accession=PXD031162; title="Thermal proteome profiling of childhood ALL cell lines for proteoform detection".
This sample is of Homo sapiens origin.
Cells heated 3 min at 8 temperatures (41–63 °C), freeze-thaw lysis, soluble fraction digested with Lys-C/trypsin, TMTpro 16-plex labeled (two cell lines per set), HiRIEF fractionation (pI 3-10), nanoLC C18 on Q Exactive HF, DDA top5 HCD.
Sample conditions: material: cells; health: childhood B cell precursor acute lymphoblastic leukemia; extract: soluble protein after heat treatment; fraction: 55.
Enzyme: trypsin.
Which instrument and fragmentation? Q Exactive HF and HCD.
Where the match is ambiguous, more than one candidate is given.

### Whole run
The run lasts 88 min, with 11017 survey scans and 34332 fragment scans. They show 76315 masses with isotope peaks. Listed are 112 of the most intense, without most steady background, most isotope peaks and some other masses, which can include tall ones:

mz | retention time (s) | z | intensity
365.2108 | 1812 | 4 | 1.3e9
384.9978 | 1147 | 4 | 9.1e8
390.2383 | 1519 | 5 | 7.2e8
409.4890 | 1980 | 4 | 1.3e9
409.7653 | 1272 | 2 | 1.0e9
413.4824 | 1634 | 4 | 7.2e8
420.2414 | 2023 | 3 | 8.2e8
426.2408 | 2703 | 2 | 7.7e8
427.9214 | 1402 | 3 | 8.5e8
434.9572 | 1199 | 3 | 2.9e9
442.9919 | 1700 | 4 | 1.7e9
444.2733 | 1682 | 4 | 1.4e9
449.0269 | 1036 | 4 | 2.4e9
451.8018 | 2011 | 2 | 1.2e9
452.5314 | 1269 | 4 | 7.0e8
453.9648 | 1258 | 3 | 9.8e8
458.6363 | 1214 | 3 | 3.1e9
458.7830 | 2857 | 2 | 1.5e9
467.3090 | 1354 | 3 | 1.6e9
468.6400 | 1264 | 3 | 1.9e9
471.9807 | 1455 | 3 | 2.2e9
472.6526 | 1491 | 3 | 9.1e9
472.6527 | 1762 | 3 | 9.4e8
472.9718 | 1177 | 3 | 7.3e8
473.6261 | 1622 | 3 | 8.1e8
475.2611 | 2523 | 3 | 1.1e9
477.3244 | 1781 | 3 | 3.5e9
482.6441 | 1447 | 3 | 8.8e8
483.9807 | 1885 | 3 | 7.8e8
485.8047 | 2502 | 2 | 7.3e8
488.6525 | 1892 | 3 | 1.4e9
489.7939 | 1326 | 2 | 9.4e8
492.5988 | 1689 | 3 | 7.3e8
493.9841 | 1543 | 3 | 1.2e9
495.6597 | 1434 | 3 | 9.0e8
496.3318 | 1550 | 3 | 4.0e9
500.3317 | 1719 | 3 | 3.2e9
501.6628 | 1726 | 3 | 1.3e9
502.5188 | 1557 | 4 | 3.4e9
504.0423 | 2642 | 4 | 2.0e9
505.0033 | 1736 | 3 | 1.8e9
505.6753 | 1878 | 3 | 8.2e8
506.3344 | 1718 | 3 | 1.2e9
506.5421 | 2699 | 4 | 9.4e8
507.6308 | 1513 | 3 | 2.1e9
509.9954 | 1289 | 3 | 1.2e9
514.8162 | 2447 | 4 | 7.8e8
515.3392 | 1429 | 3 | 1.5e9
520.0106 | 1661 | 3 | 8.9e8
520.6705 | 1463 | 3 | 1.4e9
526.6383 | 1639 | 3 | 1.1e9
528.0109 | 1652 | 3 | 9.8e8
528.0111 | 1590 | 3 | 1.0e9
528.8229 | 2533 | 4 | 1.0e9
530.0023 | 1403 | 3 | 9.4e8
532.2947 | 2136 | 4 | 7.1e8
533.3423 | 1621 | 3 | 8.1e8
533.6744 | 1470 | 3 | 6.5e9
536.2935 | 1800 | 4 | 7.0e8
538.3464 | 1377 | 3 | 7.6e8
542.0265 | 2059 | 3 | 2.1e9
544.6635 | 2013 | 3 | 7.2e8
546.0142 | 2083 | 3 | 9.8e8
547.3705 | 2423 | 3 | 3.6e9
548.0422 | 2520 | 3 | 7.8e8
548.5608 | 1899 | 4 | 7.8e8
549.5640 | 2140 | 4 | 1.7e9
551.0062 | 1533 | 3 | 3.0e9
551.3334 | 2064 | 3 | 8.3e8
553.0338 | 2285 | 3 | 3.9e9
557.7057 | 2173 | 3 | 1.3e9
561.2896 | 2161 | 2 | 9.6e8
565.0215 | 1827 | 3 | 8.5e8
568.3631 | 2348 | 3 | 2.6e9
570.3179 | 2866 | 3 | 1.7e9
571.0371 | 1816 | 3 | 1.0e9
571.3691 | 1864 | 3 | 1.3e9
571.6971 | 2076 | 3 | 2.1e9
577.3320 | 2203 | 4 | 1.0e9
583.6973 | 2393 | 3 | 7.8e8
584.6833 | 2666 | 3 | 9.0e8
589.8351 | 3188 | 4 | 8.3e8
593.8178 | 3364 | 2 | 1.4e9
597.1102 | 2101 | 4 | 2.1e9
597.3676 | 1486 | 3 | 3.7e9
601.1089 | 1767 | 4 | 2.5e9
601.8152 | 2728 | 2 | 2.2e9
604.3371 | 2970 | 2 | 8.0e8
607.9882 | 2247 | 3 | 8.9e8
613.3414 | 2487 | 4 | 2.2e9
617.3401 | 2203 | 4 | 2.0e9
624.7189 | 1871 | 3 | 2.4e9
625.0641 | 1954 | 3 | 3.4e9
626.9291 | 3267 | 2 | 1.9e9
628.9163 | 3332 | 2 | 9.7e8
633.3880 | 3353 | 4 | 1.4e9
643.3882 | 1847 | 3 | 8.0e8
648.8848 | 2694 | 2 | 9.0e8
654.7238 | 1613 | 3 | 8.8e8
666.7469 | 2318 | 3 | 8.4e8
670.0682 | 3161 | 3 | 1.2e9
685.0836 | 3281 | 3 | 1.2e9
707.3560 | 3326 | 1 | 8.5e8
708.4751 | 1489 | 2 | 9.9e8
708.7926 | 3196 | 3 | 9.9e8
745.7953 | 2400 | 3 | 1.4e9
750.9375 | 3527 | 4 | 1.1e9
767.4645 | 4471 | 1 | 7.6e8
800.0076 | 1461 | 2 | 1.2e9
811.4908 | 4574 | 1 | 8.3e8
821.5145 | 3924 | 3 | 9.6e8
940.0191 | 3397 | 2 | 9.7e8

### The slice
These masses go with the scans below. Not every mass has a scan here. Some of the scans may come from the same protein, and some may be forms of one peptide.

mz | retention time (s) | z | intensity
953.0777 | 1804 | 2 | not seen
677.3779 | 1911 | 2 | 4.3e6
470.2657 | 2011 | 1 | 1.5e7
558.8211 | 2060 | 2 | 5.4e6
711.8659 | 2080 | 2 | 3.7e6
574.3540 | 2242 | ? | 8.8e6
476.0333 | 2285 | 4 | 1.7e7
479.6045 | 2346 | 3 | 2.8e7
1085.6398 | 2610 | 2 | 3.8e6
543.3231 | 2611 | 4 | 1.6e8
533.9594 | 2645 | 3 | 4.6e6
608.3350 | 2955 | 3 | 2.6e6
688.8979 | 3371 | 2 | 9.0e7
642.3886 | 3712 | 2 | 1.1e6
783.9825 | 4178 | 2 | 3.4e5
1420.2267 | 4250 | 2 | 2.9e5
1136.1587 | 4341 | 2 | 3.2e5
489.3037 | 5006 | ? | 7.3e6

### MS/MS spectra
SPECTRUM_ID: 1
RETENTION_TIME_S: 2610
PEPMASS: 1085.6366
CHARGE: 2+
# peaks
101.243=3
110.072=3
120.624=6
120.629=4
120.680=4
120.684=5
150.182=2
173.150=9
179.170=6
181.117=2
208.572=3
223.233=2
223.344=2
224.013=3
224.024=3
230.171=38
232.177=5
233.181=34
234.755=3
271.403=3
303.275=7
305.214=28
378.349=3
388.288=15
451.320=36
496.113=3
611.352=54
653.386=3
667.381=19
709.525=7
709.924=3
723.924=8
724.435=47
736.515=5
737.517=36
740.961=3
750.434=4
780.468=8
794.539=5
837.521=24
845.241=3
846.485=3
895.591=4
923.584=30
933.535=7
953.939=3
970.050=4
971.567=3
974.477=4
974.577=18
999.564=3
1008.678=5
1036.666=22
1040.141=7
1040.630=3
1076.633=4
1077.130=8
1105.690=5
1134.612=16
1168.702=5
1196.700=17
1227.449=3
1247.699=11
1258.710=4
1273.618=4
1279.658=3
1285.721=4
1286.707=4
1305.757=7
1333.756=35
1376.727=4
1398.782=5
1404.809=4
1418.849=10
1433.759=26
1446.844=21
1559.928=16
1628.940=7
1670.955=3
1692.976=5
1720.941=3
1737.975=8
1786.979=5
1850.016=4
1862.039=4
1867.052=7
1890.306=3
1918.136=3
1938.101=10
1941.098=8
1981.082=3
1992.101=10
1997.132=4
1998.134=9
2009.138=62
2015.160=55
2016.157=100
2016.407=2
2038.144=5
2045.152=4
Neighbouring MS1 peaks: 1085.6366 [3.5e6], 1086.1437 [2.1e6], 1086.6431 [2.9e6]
Candidate peptides:
- [TMTpro]-K[TMTpro]GEIC[Carbamidomethyl]HLLC[Carbamidomethyl]K[TMTpro]: high, 99%
Source protein: Peptidyl-prolyl cis-trans isomerase FKBP5 (FKBP5, Q13451)
Explained peaks: 110.072 (immonium H), 305.214 (cleaved tag), 451.320 (y1), 611.352 (y2), 667.381 (b6++), 709.525 (a1), 723.924 (b7++), 724.435 (y3), 737.517 (b1), 780.468 (b8++), 794.539 (b2), 837.521 (y4), 895.591 (a3), 923.584 (b3), 974.577 (y5), 1036.666 (b4), 1076.633 (parent-H2O++), 1077.130 (parent-NH3++), 1134.612 (y6), 1168.702 (a5), 1196.700 (b5), 1247.699 (y7), 1305.757 (a6), 1333.756 (b6), 1376.727 (y8), 1418.849 (a7), 1433.759 (y9), 1446.844 (b7), 1559.928 (b8)

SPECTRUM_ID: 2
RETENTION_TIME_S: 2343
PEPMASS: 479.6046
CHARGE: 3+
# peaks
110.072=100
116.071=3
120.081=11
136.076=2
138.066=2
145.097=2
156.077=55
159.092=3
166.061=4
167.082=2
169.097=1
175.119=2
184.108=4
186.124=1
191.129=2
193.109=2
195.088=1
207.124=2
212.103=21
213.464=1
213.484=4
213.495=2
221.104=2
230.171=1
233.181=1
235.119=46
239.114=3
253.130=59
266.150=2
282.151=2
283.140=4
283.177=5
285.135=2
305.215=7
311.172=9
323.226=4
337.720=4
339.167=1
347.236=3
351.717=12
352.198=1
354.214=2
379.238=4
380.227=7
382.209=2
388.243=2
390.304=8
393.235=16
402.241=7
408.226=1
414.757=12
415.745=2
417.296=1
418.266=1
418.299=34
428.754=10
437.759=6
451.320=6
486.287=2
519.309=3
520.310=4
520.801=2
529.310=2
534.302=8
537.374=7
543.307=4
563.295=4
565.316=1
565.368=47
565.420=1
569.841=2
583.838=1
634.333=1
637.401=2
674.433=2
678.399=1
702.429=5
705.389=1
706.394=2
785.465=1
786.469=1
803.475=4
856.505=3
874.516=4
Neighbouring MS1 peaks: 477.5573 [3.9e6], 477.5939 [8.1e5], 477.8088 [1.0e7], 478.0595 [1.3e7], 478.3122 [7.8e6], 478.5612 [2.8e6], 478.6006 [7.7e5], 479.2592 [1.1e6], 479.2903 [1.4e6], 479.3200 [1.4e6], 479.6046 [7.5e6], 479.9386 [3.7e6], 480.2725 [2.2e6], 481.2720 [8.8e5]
Candidate peptides:
- [TMTpro]-LFHTAPNVPH: high, 99%
Source protein: Methionine aminopeptidase 1 (METAP1, P53582)
Explained peaks: 110.072 (immonium H), 120.081 (immonium F), 138.066 (y1-H2O), 156.077 (y1), 169.097 (int AP), 184.108 (int PN-CO), 212.103 (int PN), 221.104 (int HT-H2O), 235.119 (y2-H2O), 239.114 (int HT), 253.130 (y2), 282.151 (y5++), 283.140 (int APN), 285.135 (int FH), 305.215 (cleaved tag), 311.172 (int PNV), 351.717 (b3++), 352.198 (y3), 382.209 (int APNV), 390.304 (a1), 393.235 (b4-H2O++), 402.241 (b4++), 408.226 (int PNVP), 418.299 (b1), 428.754 (b5-H2O++), 437.759 (b5++), 486.287 (b6++), 534.302 (b7-H2O++), 537.374 (a2), 543.307 (b7++), 563.295 (y5), 565.368 (b2), 583.838 (b8-H2O++), 634.333 (y6), 674.433 (a3), 702.429 (b3), 785.465 (b4-H2O), 803.475 (b4), 856.505 (b5-H2O), 874.516 (b5)

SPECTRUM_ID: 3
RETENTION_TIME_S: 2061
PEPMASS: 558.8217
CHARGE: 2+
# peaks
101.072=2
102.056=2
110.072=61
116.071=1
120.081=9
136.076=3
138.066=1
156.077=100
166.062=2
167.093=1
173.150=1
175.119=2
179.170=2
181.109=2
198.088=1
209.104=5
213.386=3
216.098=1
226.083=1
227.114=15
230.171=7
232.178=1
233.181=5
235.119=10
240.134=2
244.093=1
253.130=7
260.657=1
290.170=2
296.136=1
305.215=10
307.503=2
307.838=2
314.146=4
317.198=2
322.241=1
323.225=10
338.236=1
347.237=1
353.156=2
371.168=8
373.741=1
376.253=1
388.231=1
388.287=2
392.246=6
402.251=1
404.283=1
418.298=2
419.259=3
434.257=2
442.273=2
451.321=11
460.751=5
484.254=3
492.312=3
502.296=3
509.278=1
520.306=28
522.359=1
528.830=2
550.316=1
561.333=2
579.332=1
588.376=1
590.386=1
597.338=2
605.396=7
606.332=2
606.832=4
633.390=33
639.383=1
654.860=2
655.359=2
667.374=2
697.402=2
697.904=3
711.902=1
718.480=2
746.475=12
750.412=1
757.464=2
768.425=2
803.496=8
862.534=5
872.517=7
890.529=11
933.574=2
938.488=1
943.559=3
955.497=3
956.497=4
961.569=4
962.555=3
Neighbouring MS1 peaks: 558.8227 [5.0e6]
Candidate peptides:
- [TMTpro]-SQLLGSAH: high, 99%
Source protein: Spectrin alpha chain, non-erythrocytic 1 (SPTAN1, Q13813)
Explained peaks: 101.072 (immonium Q), 110.072 (immonium H), 138.066 (y1-H2O), 156.077 (y1), 198.088 (int GSA-H2O), 209.104 (y2-H2O), 216.098 (int GSA), 227.114 (y2), 290.170 (y6-H2O++), 296.136 (y3-H2O), 305.215 (cleaved tag), 314.146 (y3), 353.156 (y4-H2O), 371.168 (y4), 392.246 (b1), 484.254 (y5), 492.312 (a2), 502.296 (b2-H2O), 520.306 (b2), 579.332 (y6-H2O), 597.338 (y6), 605.396 (a3), 633.390 (b3), 718.480 (a4), 746.475 (b4), 803.496 (b5), 862.534 (a6), 872.517 (b6-H2O), 890.529 (b6), 933.574 (a7), 943.559 (b7-H2O), 961.569 (b7)

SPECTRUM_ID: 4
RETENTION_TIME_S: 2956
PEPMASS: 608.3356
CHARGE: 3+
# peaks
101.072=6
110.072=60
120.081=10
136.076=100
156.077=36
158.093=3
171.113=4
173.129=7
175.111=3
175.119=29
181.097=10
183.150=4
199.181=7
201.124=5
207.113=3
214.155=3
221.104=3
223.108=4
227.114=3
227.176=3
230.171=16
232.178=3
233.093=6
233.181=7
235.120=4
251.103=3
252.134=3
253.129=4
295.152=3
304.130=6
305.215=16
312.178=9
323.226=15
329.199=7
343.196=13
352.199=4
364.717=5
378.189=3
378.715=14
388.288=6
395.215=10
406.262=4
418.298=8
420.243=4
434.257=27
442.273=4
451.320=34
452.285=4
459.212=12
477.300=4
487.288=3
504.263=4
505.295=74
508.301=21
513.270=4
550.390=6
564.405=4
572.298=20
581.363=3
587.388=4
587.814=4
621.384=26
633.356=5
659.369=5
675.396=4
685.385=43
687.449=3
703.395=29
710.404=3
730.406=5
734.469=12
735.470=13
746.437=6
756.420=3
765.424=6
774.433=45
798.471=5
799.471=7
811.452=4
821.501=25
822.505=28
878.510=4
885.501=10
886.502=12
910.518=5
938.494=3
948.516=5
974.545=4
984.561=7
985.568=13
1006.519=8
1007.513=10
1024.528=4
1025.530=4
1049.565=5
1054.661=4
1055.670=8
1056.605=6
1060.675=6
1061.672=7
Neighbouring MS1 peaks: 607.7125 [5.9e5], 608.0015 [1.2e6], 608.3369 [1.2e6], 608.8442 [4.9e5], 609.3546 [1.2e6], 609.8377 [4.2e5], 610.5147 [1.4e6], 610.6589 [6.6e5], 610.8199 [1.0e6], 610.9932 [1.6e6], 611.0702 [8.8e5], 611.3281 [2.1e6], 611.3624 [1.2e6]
Candidate peptides:
- [TMTpro]-EAPTAYSLLIM[Oxidation]HR via the M+1 peak: high, 99%
Source protein: Amidophosphoribosyltransferase (PPAT, Q06203)
Explained peaks: 110.072 (immonium H), 136.076 (immonium Y), 158.093 (y1-NH3), 173.129 (int SL-CO), 175.119 (y1), 199.181 (int LL-CO), 201.124 (int SL), 223.108 (int YS-CO), 227.176 (int LL), 233.093 (int YS-H2O), 251.103 (int YS), 295.152 (y2-NH3), 305.215 (cleaved tag), 312.178 (y2), 343.196 (y5++), 395.215 (y3-CH4SO), 406.262 (a1), 434.257 (b1), 459.212 (y3), 477.300 (a2), 487.288 (b2-H2O), 505.295 (b2), 508.301 (y4-CH4SO), 572.298 (y4), 621.384 (y5-CH4SO), 675.396 (a4), 685.385 (y5), 703.395 (b4), 734.469 (y6-CH4SO), 735.470 (y6-CH4SO isotope), 746.437 (a5), 756.420 (b5-H2O), 774.433 (b5), 798.471 (y6), 799.471 (y6 isotope), 821.501 (y7-CH4SO), 822.505 (y7-CH4SO isotope), 885.501 (y7), 886.502 (y7 isotope), 984.561 (y8-CH4SO), 985.568 (y8-CH4SO isotope), 1006.519 (b7-H2O), 1007.513 (b7-H2O isotope), 1024.528 (b7), 1025.530 (b7 isotope)

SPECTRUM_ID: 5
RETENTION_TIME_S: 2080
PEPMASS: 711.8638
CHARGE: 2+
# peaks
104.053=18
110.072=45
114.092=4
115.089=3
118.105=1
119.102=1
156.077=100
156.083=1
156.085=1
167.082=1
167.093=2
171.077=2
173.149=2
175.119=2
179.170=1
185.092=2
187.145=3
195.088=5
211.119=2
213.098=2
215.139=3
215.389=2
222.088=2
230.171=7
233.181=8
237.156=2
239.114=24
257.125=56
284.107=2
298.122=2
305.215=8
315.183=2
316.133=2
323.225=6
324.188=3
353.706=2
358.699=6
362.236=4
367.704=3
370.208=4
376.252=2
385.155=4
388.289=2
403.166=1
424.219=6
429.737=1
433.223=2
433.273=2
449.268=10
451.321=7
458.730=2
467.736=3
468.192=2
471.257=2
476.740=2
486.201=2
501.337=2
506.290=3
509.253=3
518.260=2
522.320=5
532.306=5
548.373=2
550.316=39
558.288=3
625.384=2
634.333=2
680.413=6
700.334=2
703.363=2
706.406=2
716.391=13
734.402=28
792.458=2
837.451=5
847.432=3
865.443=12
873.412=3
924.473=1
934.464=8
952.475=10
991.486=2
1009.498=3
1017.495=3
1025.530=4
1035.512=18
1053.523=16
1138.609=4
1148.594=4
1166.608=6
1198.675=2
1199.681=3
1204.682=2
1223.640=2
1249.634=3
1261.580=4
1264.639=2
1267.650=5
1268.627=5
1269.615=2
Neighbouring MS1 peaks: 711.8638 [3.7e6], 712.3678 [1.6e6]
Candidate peptides:
- [TMTpro]-GSTPSMSTITH: high, 99%
Source protein: CCR4-NOT transcription complex subunit 1 (CNOT1, A5YKK6)
Explained peaks: 104.053 (immonium M), 110.072 (immonium H), 156.077 (y1), 167.082 (int PS-H2O), 185.092 (int PS), 187.145 (int TI-CO), 215.139 (int TI), 239.114 (y2-H2O), 257.125 (y2), 298.122 (int PSM-H2O), 305.215 (cleaved tag), 316.133 (int PSM), 362.236 (b1), 370.208 (y3), 403.166 (int PSMS), 449.268 (b2), 471.257 (y4), 522.320 (a3), 532.306 (b3-H2O), 550.316 (b3), 558.288 (y5), 706.406 (a5), 716.391 (b5-H2O), 734.402 (b5), 837.451 (a6), 847.432 (b6-H2O), 865.443 (b6), 873.412 (y8), 924.473 (a7), 934.464 (b7-H2O), 952.475 (b7), 1025.530 (a8), 1035.512 (b8-H2O), 1053.523 (b8), 1138.609 (a9), 1148.594 (b9-H2O), 1166.608 (b9), 1249.634 (b10-H2O), 1267.650 (b10)

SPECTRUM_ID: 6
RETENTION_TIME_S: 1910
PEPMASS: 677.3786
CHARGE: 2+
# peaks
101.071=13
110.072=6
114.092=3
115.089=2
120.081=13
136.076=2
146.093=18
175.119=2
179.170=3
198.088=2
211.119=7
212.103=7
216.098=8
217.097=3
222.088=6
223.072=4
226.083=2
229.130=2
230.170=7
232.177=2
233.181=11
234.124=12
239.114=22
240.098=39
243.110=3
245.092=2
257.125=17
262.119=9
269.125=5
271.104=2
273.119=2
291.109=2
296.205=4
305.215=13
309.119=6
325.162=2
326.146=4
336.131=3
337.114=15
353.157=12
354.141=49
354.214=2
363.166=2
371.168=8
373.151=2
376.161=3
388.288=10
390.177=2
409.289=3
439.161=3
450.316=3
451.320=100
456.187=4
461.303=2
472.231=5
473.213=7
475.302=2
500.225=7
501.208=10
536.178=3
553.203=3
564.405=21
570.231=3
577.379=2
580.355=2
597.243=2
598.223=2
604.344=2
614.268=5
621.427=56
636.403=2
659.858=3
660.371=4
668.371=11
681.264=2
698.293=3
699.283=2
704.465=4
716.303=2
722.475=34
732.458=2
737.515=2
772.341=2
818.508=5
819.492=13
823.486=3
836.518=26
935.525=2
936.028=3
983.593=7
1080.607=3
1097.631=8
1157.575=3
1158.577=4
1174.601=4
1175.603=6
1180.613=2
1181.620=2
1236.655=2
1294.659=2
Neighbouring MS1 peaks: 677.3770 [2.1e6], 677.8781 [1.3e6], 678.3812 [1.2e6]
Candidate peptides:
- QQNFNTGIK[TMTpro]: high, 99%
Source protein: Spectrin alpha chain, non-erythrocytic 1 (SPTAN1, Q13813)
Explained peaks: 101.071 (a1), 120.081 (immonium F), 198.088 (int NT-H2O), 216.098 (int NT), 229.130 (a2), 234.124 (int NF-CO), 239.114 (b2-H2O), 240.098 (b2-NH3), 243.110 (int QN), 257.125 (b2), 262.119 (int NF), 273.119 (int NTG), 305.215 (cleaved tag), 353.157 (b3-H2O), 354.141 (b3-NH3), 363.166 (int FNT), 371.168 (b3), 376.161 (int NFN), 390.177 (int QNF), 451.320 (y1), 500.225 (b4-H2O), 501.208 (b4-NH3), 564.405 (y2), 604.344 (y8-H2O++), 614.268 (b5-H2O), 621.427 (y3), 668.371 (parent-H2O++), 704.465 (y4-H2O), 716.303 (b6-NH3), 722.475 (y4), 772.341 (b7-H2O), 818.508 (y5-H2O), 819.492 (y5-NH3), 836.518 (y5), 983.593 (y6), 1080.607 (y7-NH3), 1097.631 (y7)

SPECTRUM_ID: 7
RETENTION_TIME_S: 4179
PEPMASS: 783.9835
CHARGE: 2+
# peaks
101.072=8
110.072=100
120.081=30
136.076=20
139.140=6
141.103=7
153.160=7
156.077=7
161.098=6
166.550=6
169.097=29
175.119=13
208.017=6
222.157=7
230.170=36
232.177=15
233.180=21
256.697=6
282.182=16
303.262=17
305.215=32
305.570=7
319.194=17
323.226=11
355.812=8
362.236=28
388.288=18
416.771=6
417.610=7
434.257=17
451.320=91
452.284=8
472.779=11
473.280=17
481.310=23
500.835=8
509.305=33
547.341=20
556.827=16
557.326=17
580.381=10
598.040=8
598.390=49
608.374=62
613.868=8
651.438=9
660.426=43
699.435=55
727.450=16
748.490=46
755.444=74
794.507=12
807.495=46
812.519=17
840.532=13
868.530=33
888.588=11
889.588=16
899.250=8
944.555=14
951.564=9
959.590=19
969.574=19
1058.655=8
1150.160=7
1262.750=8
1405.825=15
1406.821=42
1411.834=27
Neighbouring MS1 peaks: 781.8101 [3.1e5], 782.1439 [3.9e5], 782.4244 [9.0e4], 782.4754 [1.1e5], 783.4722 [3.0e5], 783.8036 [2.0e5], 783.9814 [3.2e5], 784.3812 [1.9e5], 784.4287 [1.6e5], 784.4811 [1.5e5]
Candidate peptides:
- [TMTpro]-GFVFITFK[TMTpro]: high, 99%
Source protein: Heterogeneous nuclear ribonucleoprotein A/B (HNRNPAB, Q99729)
Explained peaks: 120.081 (immonium F), 305.215 (cleaved tag), 362.236 (b1), 451.320 (y1), 481.310 (a2), 509.305 (b2), 580.381 (a3), 598.390 (y2), 608.374 (b3), 699.435 (y3), 727.450 (a4), 755.444 (b4), 794.507 (y4-H2O), 812.519 (y4), 840.532 (a5), 868.530 (b5), 951.564 (b6-H2O), 959.590 (y5), 969.574 (b6), 1058.655 (y6)

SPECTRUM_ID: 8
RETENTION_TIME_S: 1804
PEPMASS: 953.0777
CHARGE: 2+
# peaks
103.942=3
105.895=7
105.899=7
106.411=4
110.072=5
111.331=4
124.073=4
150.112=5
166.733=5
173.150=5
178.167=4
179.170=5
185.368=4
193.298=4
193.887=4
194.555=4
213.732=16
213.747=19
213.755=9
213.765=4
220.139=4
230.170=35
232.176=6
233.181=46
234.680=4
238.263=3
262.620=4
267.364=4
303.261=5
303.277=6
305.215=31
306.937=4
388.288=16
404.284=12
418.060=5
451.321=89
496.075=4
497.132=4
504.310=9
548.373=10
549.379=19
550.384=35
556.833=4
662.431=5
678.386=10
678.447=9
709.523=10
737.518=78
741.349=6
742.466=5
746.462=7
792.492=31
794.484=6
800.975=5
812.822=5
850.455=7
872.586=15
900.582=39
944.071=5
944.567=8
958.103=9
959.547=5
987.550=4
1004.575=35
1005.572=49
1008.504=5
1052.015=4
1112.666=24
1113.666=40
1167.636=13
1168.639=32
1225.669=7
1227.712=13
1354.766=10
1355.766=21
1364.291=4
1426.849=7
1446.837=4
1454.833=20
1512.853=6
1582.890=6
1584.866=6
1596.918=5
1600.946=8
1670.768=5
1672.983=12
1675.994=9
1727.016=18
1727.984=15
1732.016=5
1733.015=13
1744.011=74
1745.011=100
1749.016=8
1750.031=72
Candidate peptides:
- [TMTpro]-K[TMTpro]YPDNQVK[TMTpro] via the M+1 peak: high, 99%
Source protein: Dedicator of cytokinesis protein 10 (DOCK10, Q96BY6)
Explained peaks: 305.215 (cleaved tag), 451.321 (y1), 550.384 (y2), 556.833 (b4++), 678.447 (y3), 709.523 (a1), 737.518 (b1), 792.492 (y4), 872.586 (a2), 900.582 (b2), 944.071 (parent-NH3++), 944.567 (parent-NH3++ isotope), 987.550 (y6-NH3), 1004.575 (y6), 1005.572 (y6 isotope), 1112.666 (b4), 1113.666 (b4 isotope), 1167.636 (y7), 1168.639 (y7 isotope), 1354.766 (b6), 1355.766 (b6 isotope)

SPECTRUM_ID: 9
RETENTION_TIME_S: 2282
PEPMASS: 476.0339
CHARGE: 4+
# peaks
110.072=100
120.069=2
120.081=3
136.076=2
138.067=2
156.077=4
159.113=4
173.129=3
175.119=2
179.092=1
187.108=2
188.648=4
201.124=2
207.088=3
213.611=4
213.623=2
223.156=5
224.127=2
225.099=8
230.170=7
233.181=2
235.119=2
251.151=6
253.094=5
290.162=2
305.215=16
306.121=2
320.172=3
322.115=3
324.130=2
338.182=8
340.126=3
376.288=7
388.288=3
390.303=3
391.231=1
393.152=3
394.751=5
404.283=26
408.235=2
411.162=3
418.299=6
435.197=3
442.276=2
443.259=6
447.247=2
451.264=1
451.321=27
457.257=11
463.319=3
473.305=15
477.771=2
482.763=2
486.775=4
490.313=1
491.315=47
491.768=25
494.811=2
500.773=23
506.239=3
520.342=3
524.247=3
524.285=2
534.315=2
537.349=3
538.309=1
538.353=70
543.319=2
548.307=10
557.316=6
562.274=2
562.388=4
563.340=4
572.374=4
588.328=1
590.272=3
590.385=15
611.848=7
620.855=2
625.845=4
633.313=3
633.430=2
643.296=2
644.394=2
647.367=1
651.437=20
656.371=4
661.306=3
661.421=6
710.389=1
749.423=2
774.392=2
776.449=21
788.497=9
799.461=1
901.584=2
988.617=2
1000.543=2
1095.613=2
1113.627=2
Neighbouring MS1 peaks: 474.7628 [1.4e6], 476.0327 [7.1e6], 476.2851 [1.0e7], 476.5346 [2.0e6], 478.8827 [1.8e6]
Candidate peptides:
- [TMTpro]-VSVADHSLHLSK[TMTpro]: high, 99%
Source protein: Peroxiredoxin-4 (PRDX4, Q13162)
Explained peaks: 110.072 (immonium H), 159.113 (int SV-CO), 173.129 (int SL-CO), 187.108 (int SV), 201.124 (int SL), 207.088 (int HS-H2O), 223.156 (int LH-CO), 225.099 (int HS), 251.151 (int LH), 253.094 (int DH), 305.215 (cleaved tag), 320.172 (int HSL-H2O), 322.115 (int DHS-H2O), 324.130 (int ADH), 338.182 (int HSL), 340.126 (int DHS), 376.288 (a1), 394.751 (y4++), 404.283 (b1), 411.162 (int ADHS), 451.264 (int SLHL), 451.321 (y1), 457.257 (b6++), 463.319 (a2), 473.305 (b2-H2O), 491.315 (b2), 491.768 (b7-H2O++), 494.811 (y6++), 500.773 (b7++), 520.342 (y2-H2O), 538.353 (y2), 548.307 (b8-H2O++), 557.316 (b8++), 562.388 (a3), 563.340 (y7++), 572.374 (b3-H2O), 590.385 (b3), 611.848 (y8-H2O++), 620.855 (y8++), 625.845 (b9++), 633.430 (y3-H2O), 647.367 (y9-H2O++), 651.437 (y3), 656.371 (y9++), 661.421 (b4), 749.423 (y11++), 776.449 (b5), 788.497 (y4), 901.584 (y5), 988.617 (y6), 1000.543 (b7), 1095.613 (b8-H2O), 1113.627 (b8)

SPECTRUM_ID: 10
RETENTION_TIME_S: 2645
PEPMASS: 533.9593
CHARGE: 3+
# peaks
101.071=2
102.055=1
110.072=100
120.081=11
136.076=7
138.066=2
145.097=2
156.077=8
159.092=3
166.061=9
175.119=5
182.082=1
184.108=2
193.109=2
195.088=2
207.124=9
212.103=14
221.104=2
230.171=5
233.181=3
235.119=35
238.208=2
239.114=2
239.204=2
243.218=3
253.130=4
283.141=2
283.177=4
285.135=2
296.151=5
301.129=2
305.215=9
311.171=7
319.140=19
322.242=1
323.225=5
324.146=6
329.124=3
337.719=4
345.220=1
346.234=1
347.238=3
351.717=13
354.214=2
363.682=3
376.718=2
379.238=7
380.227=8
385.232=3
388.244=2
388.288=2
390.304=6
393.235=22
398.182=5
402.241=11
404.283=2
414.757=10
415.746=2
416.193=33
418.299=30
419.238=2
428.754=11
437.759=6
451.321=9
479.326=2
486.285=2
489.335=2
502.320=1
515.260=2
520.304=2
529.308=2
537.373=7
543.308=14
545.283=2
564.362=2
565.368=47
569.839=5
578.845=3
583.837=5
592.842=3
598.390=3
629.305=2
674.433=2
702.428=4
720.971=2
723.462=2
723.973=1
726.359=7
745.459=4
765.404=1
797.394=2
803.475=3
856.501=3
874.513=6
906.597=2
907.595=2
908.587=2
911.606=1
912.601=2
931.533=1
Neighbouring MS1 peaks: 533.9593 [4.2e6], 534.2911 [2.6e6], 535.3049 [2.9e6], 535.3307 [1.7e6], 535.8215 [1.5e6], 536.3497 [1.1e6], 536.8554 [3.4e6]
Relative to scan 2, the neutral mass is about 163.06 Da heavier. The peaks in common include scan 2's b3, b3++, b4, b4++, b5, b5++, b6++ and b7++. Moved by the same mass, divided by the ion's charge: that scan's y1 to 319.140 (y2 here), y2 to 416.193 (y3 here), y3 to 515.260 (y4 here), y5 to 726.359 (y6 here), y5++ to 363.682 (y6++ here).
Candidate peptides:
- [TMTpro]-LFHTAPNVPHY: high, 99%
Source protein: Methionine aminopeptidase 1 (METAP1, P53582)
Explained peaks: 110.072 (immonium H), 120.081 (immonium F), 136.076 (immonium Y), 182.082 (y1), 184.108 (int PN-CO), 207.124 (int PH-CO), 212.103 (int PN), 221.104 (int HT-H2O), 235.119 (int PH), 239.114 (int HT), 283.141 (int APN), 285.135 (int FH), 301.129 (y2-H2O), 305.215 (cleaved tag), 311.171 (int PNV), 319.140 (y2), 351.717 (b3++), 363.682 (y6++), 390.304 (a1), 393.235 (b4-H2O++), 398.182 (y3-H2O), 402.241 (b4++), 416.193 (y3), 418.299 (b1), 428.754 (b5-H2O++), 437.759 (b5++), 486.285 (b6++), 515.260 (y4), 537.373 (a2), 543.308 (b7++), 545.283 (int PNVPH), 565.368 (b2), 583.837 (b8-H2O++), 592.842 (b8++), 629.305 (y5), 674.433 (a3), 702.428 (b3), 726.359 (y6), 797.394 (y7), 803.475 (b4), 856.501 (b5-H2O), 874.513 (b5)

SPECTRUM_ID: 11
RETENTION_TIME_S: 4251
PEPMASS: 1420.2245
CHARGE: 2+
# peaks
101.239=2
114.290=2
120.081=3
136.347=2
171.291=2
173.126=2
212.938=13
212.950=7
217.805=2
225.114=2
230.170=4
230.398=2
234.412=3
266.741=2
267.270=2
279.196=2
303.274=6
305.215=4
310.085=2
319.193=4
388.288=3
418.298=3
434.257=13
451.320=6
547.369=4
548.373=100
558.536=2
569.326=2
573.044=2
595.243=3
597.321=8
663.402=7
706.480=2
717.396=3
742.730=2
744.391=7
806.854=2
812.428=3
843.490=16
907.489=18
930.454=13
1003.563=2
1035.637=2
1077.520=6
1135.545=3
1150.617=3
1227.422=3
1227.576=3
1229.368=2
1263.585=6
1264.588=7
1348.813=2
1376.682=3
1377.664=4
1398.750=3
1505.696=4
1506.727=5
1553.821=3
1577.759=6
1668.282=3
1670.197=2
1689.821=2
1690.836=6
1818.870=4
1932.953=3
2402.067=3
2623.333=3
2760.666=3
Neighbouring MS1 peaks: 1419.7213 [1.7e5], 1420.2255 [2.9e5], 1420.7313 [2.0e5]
Candidate peptides:
- [TMTpro]-EYFGEFGEIEAIELPM[Oxidation]DPK[TMTpro] via the M+1 peak: high, 98%
Source protein: Heterogeneous nuclear ribonucleoprotein A/B (HNRNPAB, Q99729)
Explained peaks: 120.081 (immonium F), 305.215 (cleaved tag), 434.257 (b1), 451.320 (y1), 548.373 (y2), 569.326 (a2), 597.321 (b2), 663.402 (y3), 744.391 (b3), 843.490 (y5-CH4SO), 907.489 (y5), 930.454 (b5), 1077.520 (b6), 1263.585 (b8), 1264.588 (b8 isotope), 1376.682 (b9), 1689.821 (b12), 1690.836 (b12 isotope), 1818.870 (b13)

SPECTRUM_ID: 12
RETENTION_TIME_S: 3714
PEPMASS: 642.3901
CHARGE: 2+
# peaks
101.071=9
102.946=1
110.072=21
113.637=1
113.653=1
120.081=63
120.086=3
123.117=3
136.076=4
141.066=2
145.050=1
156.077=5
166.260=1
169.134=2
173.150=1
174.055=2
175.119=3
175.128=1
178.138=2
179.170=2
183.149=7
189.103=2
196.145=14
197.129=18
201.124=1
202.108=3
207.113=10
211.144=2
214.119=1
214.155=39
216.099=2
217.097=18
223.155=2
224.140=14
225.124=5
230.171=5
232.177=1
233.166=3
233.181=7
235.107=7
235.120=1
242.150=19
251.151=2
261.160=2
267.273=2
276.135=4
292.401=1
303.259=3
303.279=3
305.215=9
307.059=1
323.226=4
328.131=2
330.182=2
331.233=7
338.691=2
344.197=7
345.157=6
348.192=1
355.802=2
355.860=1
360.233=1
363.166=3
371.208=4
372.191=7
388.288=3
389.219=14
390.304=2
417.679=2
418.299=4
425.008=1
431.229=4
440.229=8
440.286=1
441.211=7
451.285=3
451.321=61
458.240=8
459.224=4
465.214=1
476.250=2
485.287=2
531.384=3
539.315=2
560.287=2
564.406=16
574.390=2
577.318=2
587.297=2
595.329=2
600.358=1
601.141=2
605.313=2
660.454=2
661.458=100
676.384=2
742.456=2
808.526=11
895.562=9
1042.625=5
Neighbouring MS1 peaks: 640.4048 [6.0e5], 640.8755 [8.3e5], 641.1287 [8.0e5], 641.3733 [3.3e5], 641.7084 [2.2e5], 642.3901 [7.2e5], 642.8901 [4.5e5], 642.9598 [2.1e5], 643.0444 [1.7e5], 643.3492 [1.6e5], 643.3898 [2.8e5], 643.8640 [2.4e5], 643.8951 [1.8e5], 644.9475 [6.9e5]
Candidate peptides:
- QLFSFPIK[TMTpro]: high, 99%
Source protein: CCR4-NOT transcription complex subunit 1 (CNOT1, A5YKK6)
Explained peaks: 101.071 (a1), 120.081 (immonium F), 183.149 (int PI-CO), 207.113 (int FS-CO), 211.144 (int PI), 214.155 (a2), 217.097 (int FS-H2O), 224.140 (b2-H2O), 225.124 (b2-NH3), 233.166 (int LF-CO), 235.107 (int FS), 242.150 (b2), 261.160 (int LF), 305.215 (cleaved tag), 330.182 (int LFS-H2O), 348.192 (int LFS), 371.208 (b3-H2O), 372.191 (b3-NH3), 389.219 (b3), 451.321 (y1), 458.240 (b4-H2O), 459.224 (b4-NH3), 476.250 (b4), 564.406 (y2), 605.313 (b5-H2O), 661.458 (y3), 808.526 (y4), 895.562 (y5), 1042.625 (y6)

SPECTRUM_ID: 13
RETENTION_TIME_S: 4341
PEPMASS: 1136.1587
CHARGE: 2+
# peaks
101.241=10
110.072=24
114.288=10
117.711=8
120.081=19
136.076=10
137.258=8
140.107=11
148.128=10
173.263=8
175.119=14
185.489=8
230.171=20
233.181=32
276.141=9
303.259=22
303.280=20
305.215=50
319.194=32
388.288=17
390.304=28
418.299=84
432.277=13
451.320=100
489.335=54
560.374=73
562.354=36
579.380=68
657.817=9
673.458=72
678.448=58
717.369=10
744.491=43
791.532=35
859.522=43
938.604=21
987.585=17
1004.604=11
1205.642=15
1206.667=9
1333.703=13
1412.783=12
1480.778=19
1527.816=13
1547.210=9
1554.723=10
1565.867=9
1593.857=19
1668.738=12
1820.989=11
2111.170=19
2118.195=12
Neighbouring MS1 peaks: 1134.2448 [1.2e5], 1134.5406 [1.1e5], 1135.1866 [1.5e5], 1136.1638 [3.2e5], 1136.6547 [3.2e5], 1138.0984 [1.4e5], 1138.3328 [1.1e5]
Candidate peptides:
- [TMTpro]-LAALADQW[Dioxidation]QFLVQK[TMTpro]: fairly high, 90%
Source protein: Spectrin alpha chain, non-erythrocytic 1 (SPTAN1, Q13813)
Explained peaks: 120.081 (immonium F), 305.215 (cleaved tag), 390.304 (a1), 418.299 (b1), 451.320 (y1), 489.335 (b2), 560.374 (b3), 562.354 (y2-NH3), 579.380 (y2), 673.458 (b4), 678.448 (y3), 744.491 (b5), 791.532 (y4), 859.522 (b6), 938.604 (y5), 987.585 (b7), 1205.642 (b8), 1333.703 (b9), 1412.783 (y8), 1480.778 (b10), 1527.816 (y9), 1565.867 (a11), 1593.857 (b11), 1820.989 (b13)

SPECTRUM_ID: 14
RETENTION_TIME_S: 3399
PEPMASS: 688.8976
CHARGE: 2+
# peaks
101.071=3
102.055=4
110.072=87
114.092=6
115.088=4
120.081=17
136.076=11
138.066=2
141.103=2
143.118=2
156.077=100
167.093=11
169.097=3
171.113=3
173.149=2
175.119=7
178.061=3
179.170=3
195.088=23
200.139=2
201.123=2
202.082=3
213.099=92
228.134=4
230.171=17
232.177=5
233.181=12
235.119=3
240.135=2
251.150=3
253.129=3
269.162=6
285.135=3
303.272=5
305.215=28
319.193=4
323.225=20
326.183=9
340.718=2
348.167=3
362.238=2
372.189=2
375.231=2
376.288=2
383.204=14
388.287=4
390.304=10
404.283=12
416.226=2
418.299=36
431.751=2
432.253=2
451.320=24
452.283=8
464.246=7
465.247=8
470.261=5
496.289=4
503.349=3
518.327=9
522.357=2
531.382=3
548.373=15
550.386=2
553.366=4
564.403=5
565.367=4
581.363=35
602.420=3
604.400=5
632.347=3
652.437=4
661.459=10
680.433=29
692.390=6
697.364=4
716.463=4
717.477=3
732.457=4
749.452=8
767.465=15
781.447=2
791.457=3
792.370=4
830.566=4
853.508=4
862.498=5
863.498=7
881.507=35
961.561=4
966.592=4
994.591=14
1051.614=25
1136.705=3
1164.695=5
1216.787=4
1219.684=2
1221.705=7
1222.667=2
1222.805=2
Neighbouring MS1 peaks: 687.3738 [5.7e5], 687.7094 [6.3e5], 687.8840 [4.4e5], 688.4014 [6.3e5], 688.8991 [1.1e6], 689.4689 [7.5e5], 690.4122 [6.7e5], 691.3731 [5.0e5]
Candidate peptides:
- [TMTpro]-LYVSNLGIGH: high, 99%
Source protein: Amidophosphoribosyltransferase (PPAT, Q06203)
Explained peaks: 110.072 (immonium H), 136.076 (immonium Y), 138.066 (y1-H2O), 143.118 (int LG-CO), 156.077 (y1), 171.113 (int LG), 195.088 (y2-H2O), 200.139 (int NL-CO), 202.082 (int SN), 213.099 (y2), 228.134 (int NL), 305.215 (cleaved tag), 326.183 (y3), 372.189 (int SNLG), 383.204 (y4), 390.304 (a1), 418.299 (b1), 496.289 (y5), 553.366 (a2), 581.363 (b2), 652.437 (a3), 680.433 (b3), 697.364 (y7), 749.452 (b4-H2O), 767.465 (b4), 853.508 (a5), 863.498 (b5-H2O), 881.507 (b5), 966.592 (a6), 994.591 (b6), 1051.614 (b7), 1136.705 (a8), 1164.695 (b8)

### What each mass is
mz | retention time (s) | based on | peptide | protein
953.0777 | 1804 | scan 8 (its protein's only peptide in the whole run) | [TMTpro]-K[TMTpro]YPDNQVK[TMTpro] via the M+1 peak | DOCK10 (rests on one peptide)
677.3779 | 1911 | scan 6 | QQNFNTGIK[TMTpro] | SPTAN1
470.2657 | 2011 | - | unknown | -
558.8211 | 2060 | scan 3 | [TMTpro]-SQLLGSAH | SPTAN1
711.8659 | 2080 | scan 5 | [TMTpro]-GSTPSMSTITH | CNOT1
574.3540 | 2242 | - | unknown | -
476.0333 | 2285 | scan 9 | [TMTpro]-VSVADHSLHLSK[TMTpro] | PRDX4
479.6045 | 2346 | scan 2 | [TMTpro]-LFHTAPNVPH | METAP1
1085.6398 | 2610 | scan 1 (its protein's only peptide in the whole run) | [TMTpro]-K[TMTpro]GEIC[Carbamidomethyl]HLLC[Carbamidomethyl]K[TMTpro] | FKBP5 (rests on one peptide)
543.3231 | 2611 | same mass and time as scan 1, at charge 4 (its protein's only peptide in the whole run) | [TMTpro]-K[TMTpro]GEIC[Carbamidomethyl]HLLC[Carbamidomethyl]K[TMTpro] | FKBP5 (rests on one peptide)
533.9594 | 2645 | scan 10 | [TMTpro]-LFHTAPNVPHY | METAP1
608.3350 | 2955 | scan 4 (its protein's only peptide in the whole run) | [TMTpro]-EAPTAYSLLIM[Oxidation]HR via the M+1 peak | PPAT (rests on one peptide)
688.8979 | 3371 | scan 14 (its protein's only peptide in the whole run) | [TMTpro]-LYVSNLGIGH | PPAT (rests on one peptide)
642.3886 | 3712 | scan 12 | QLFSFPIK[TMTpro] | CNOT1
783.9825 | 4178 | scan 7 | [TMTpro]-GFVFITFK[TMTpro] | HNRNPAB
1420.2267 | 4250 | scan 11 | [TMTpro]-EYFGEFGEIEAIELPM[Oxidation]DPK[TMTpro] via the M+1 peak | HNRNPAB
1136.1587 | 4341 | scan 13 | [TMTpro]-LAALADQW[Dioxidation]QFLVQK[TMTpro] | SPTAN1
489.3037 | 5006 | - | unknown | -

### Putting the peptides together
- Scans 2 and 10: 2 peptides of Methionine aminopeptidase 1 (METAP1, P53582). These scans cover residues 299-309 of its 386 residues.
- Scans 3, 6 and 13: 3 peptides of Spectrin alpha chain, non-erythrocytic 1 (SPTAN1, Q13813). These scans cover residues 1226-1233, 1633-1646 and 1660-1668 of its 2472 residues.
- Scans 4 and 14: 2 peptides of Amidophosphoribosyltransferase (PPAT, Q06203). These scans cover residues 82-91 and 179-191 of its 517 residues.
- Scans 5 and 12: 2 peptides of CCR4-NOT transcription complex subunit 1 (CNOT1, A5YKK6). These scans cover residues 471-478 and 2234-2244 of its 2376 residues.
- Scans 7 and 11: 2 peptides of Heterogeneous nuclear ribonucleoprotein A/B (HNRNPAB, Q99729). These scans cover residues 172-190 and 196-203 of its 332 residues.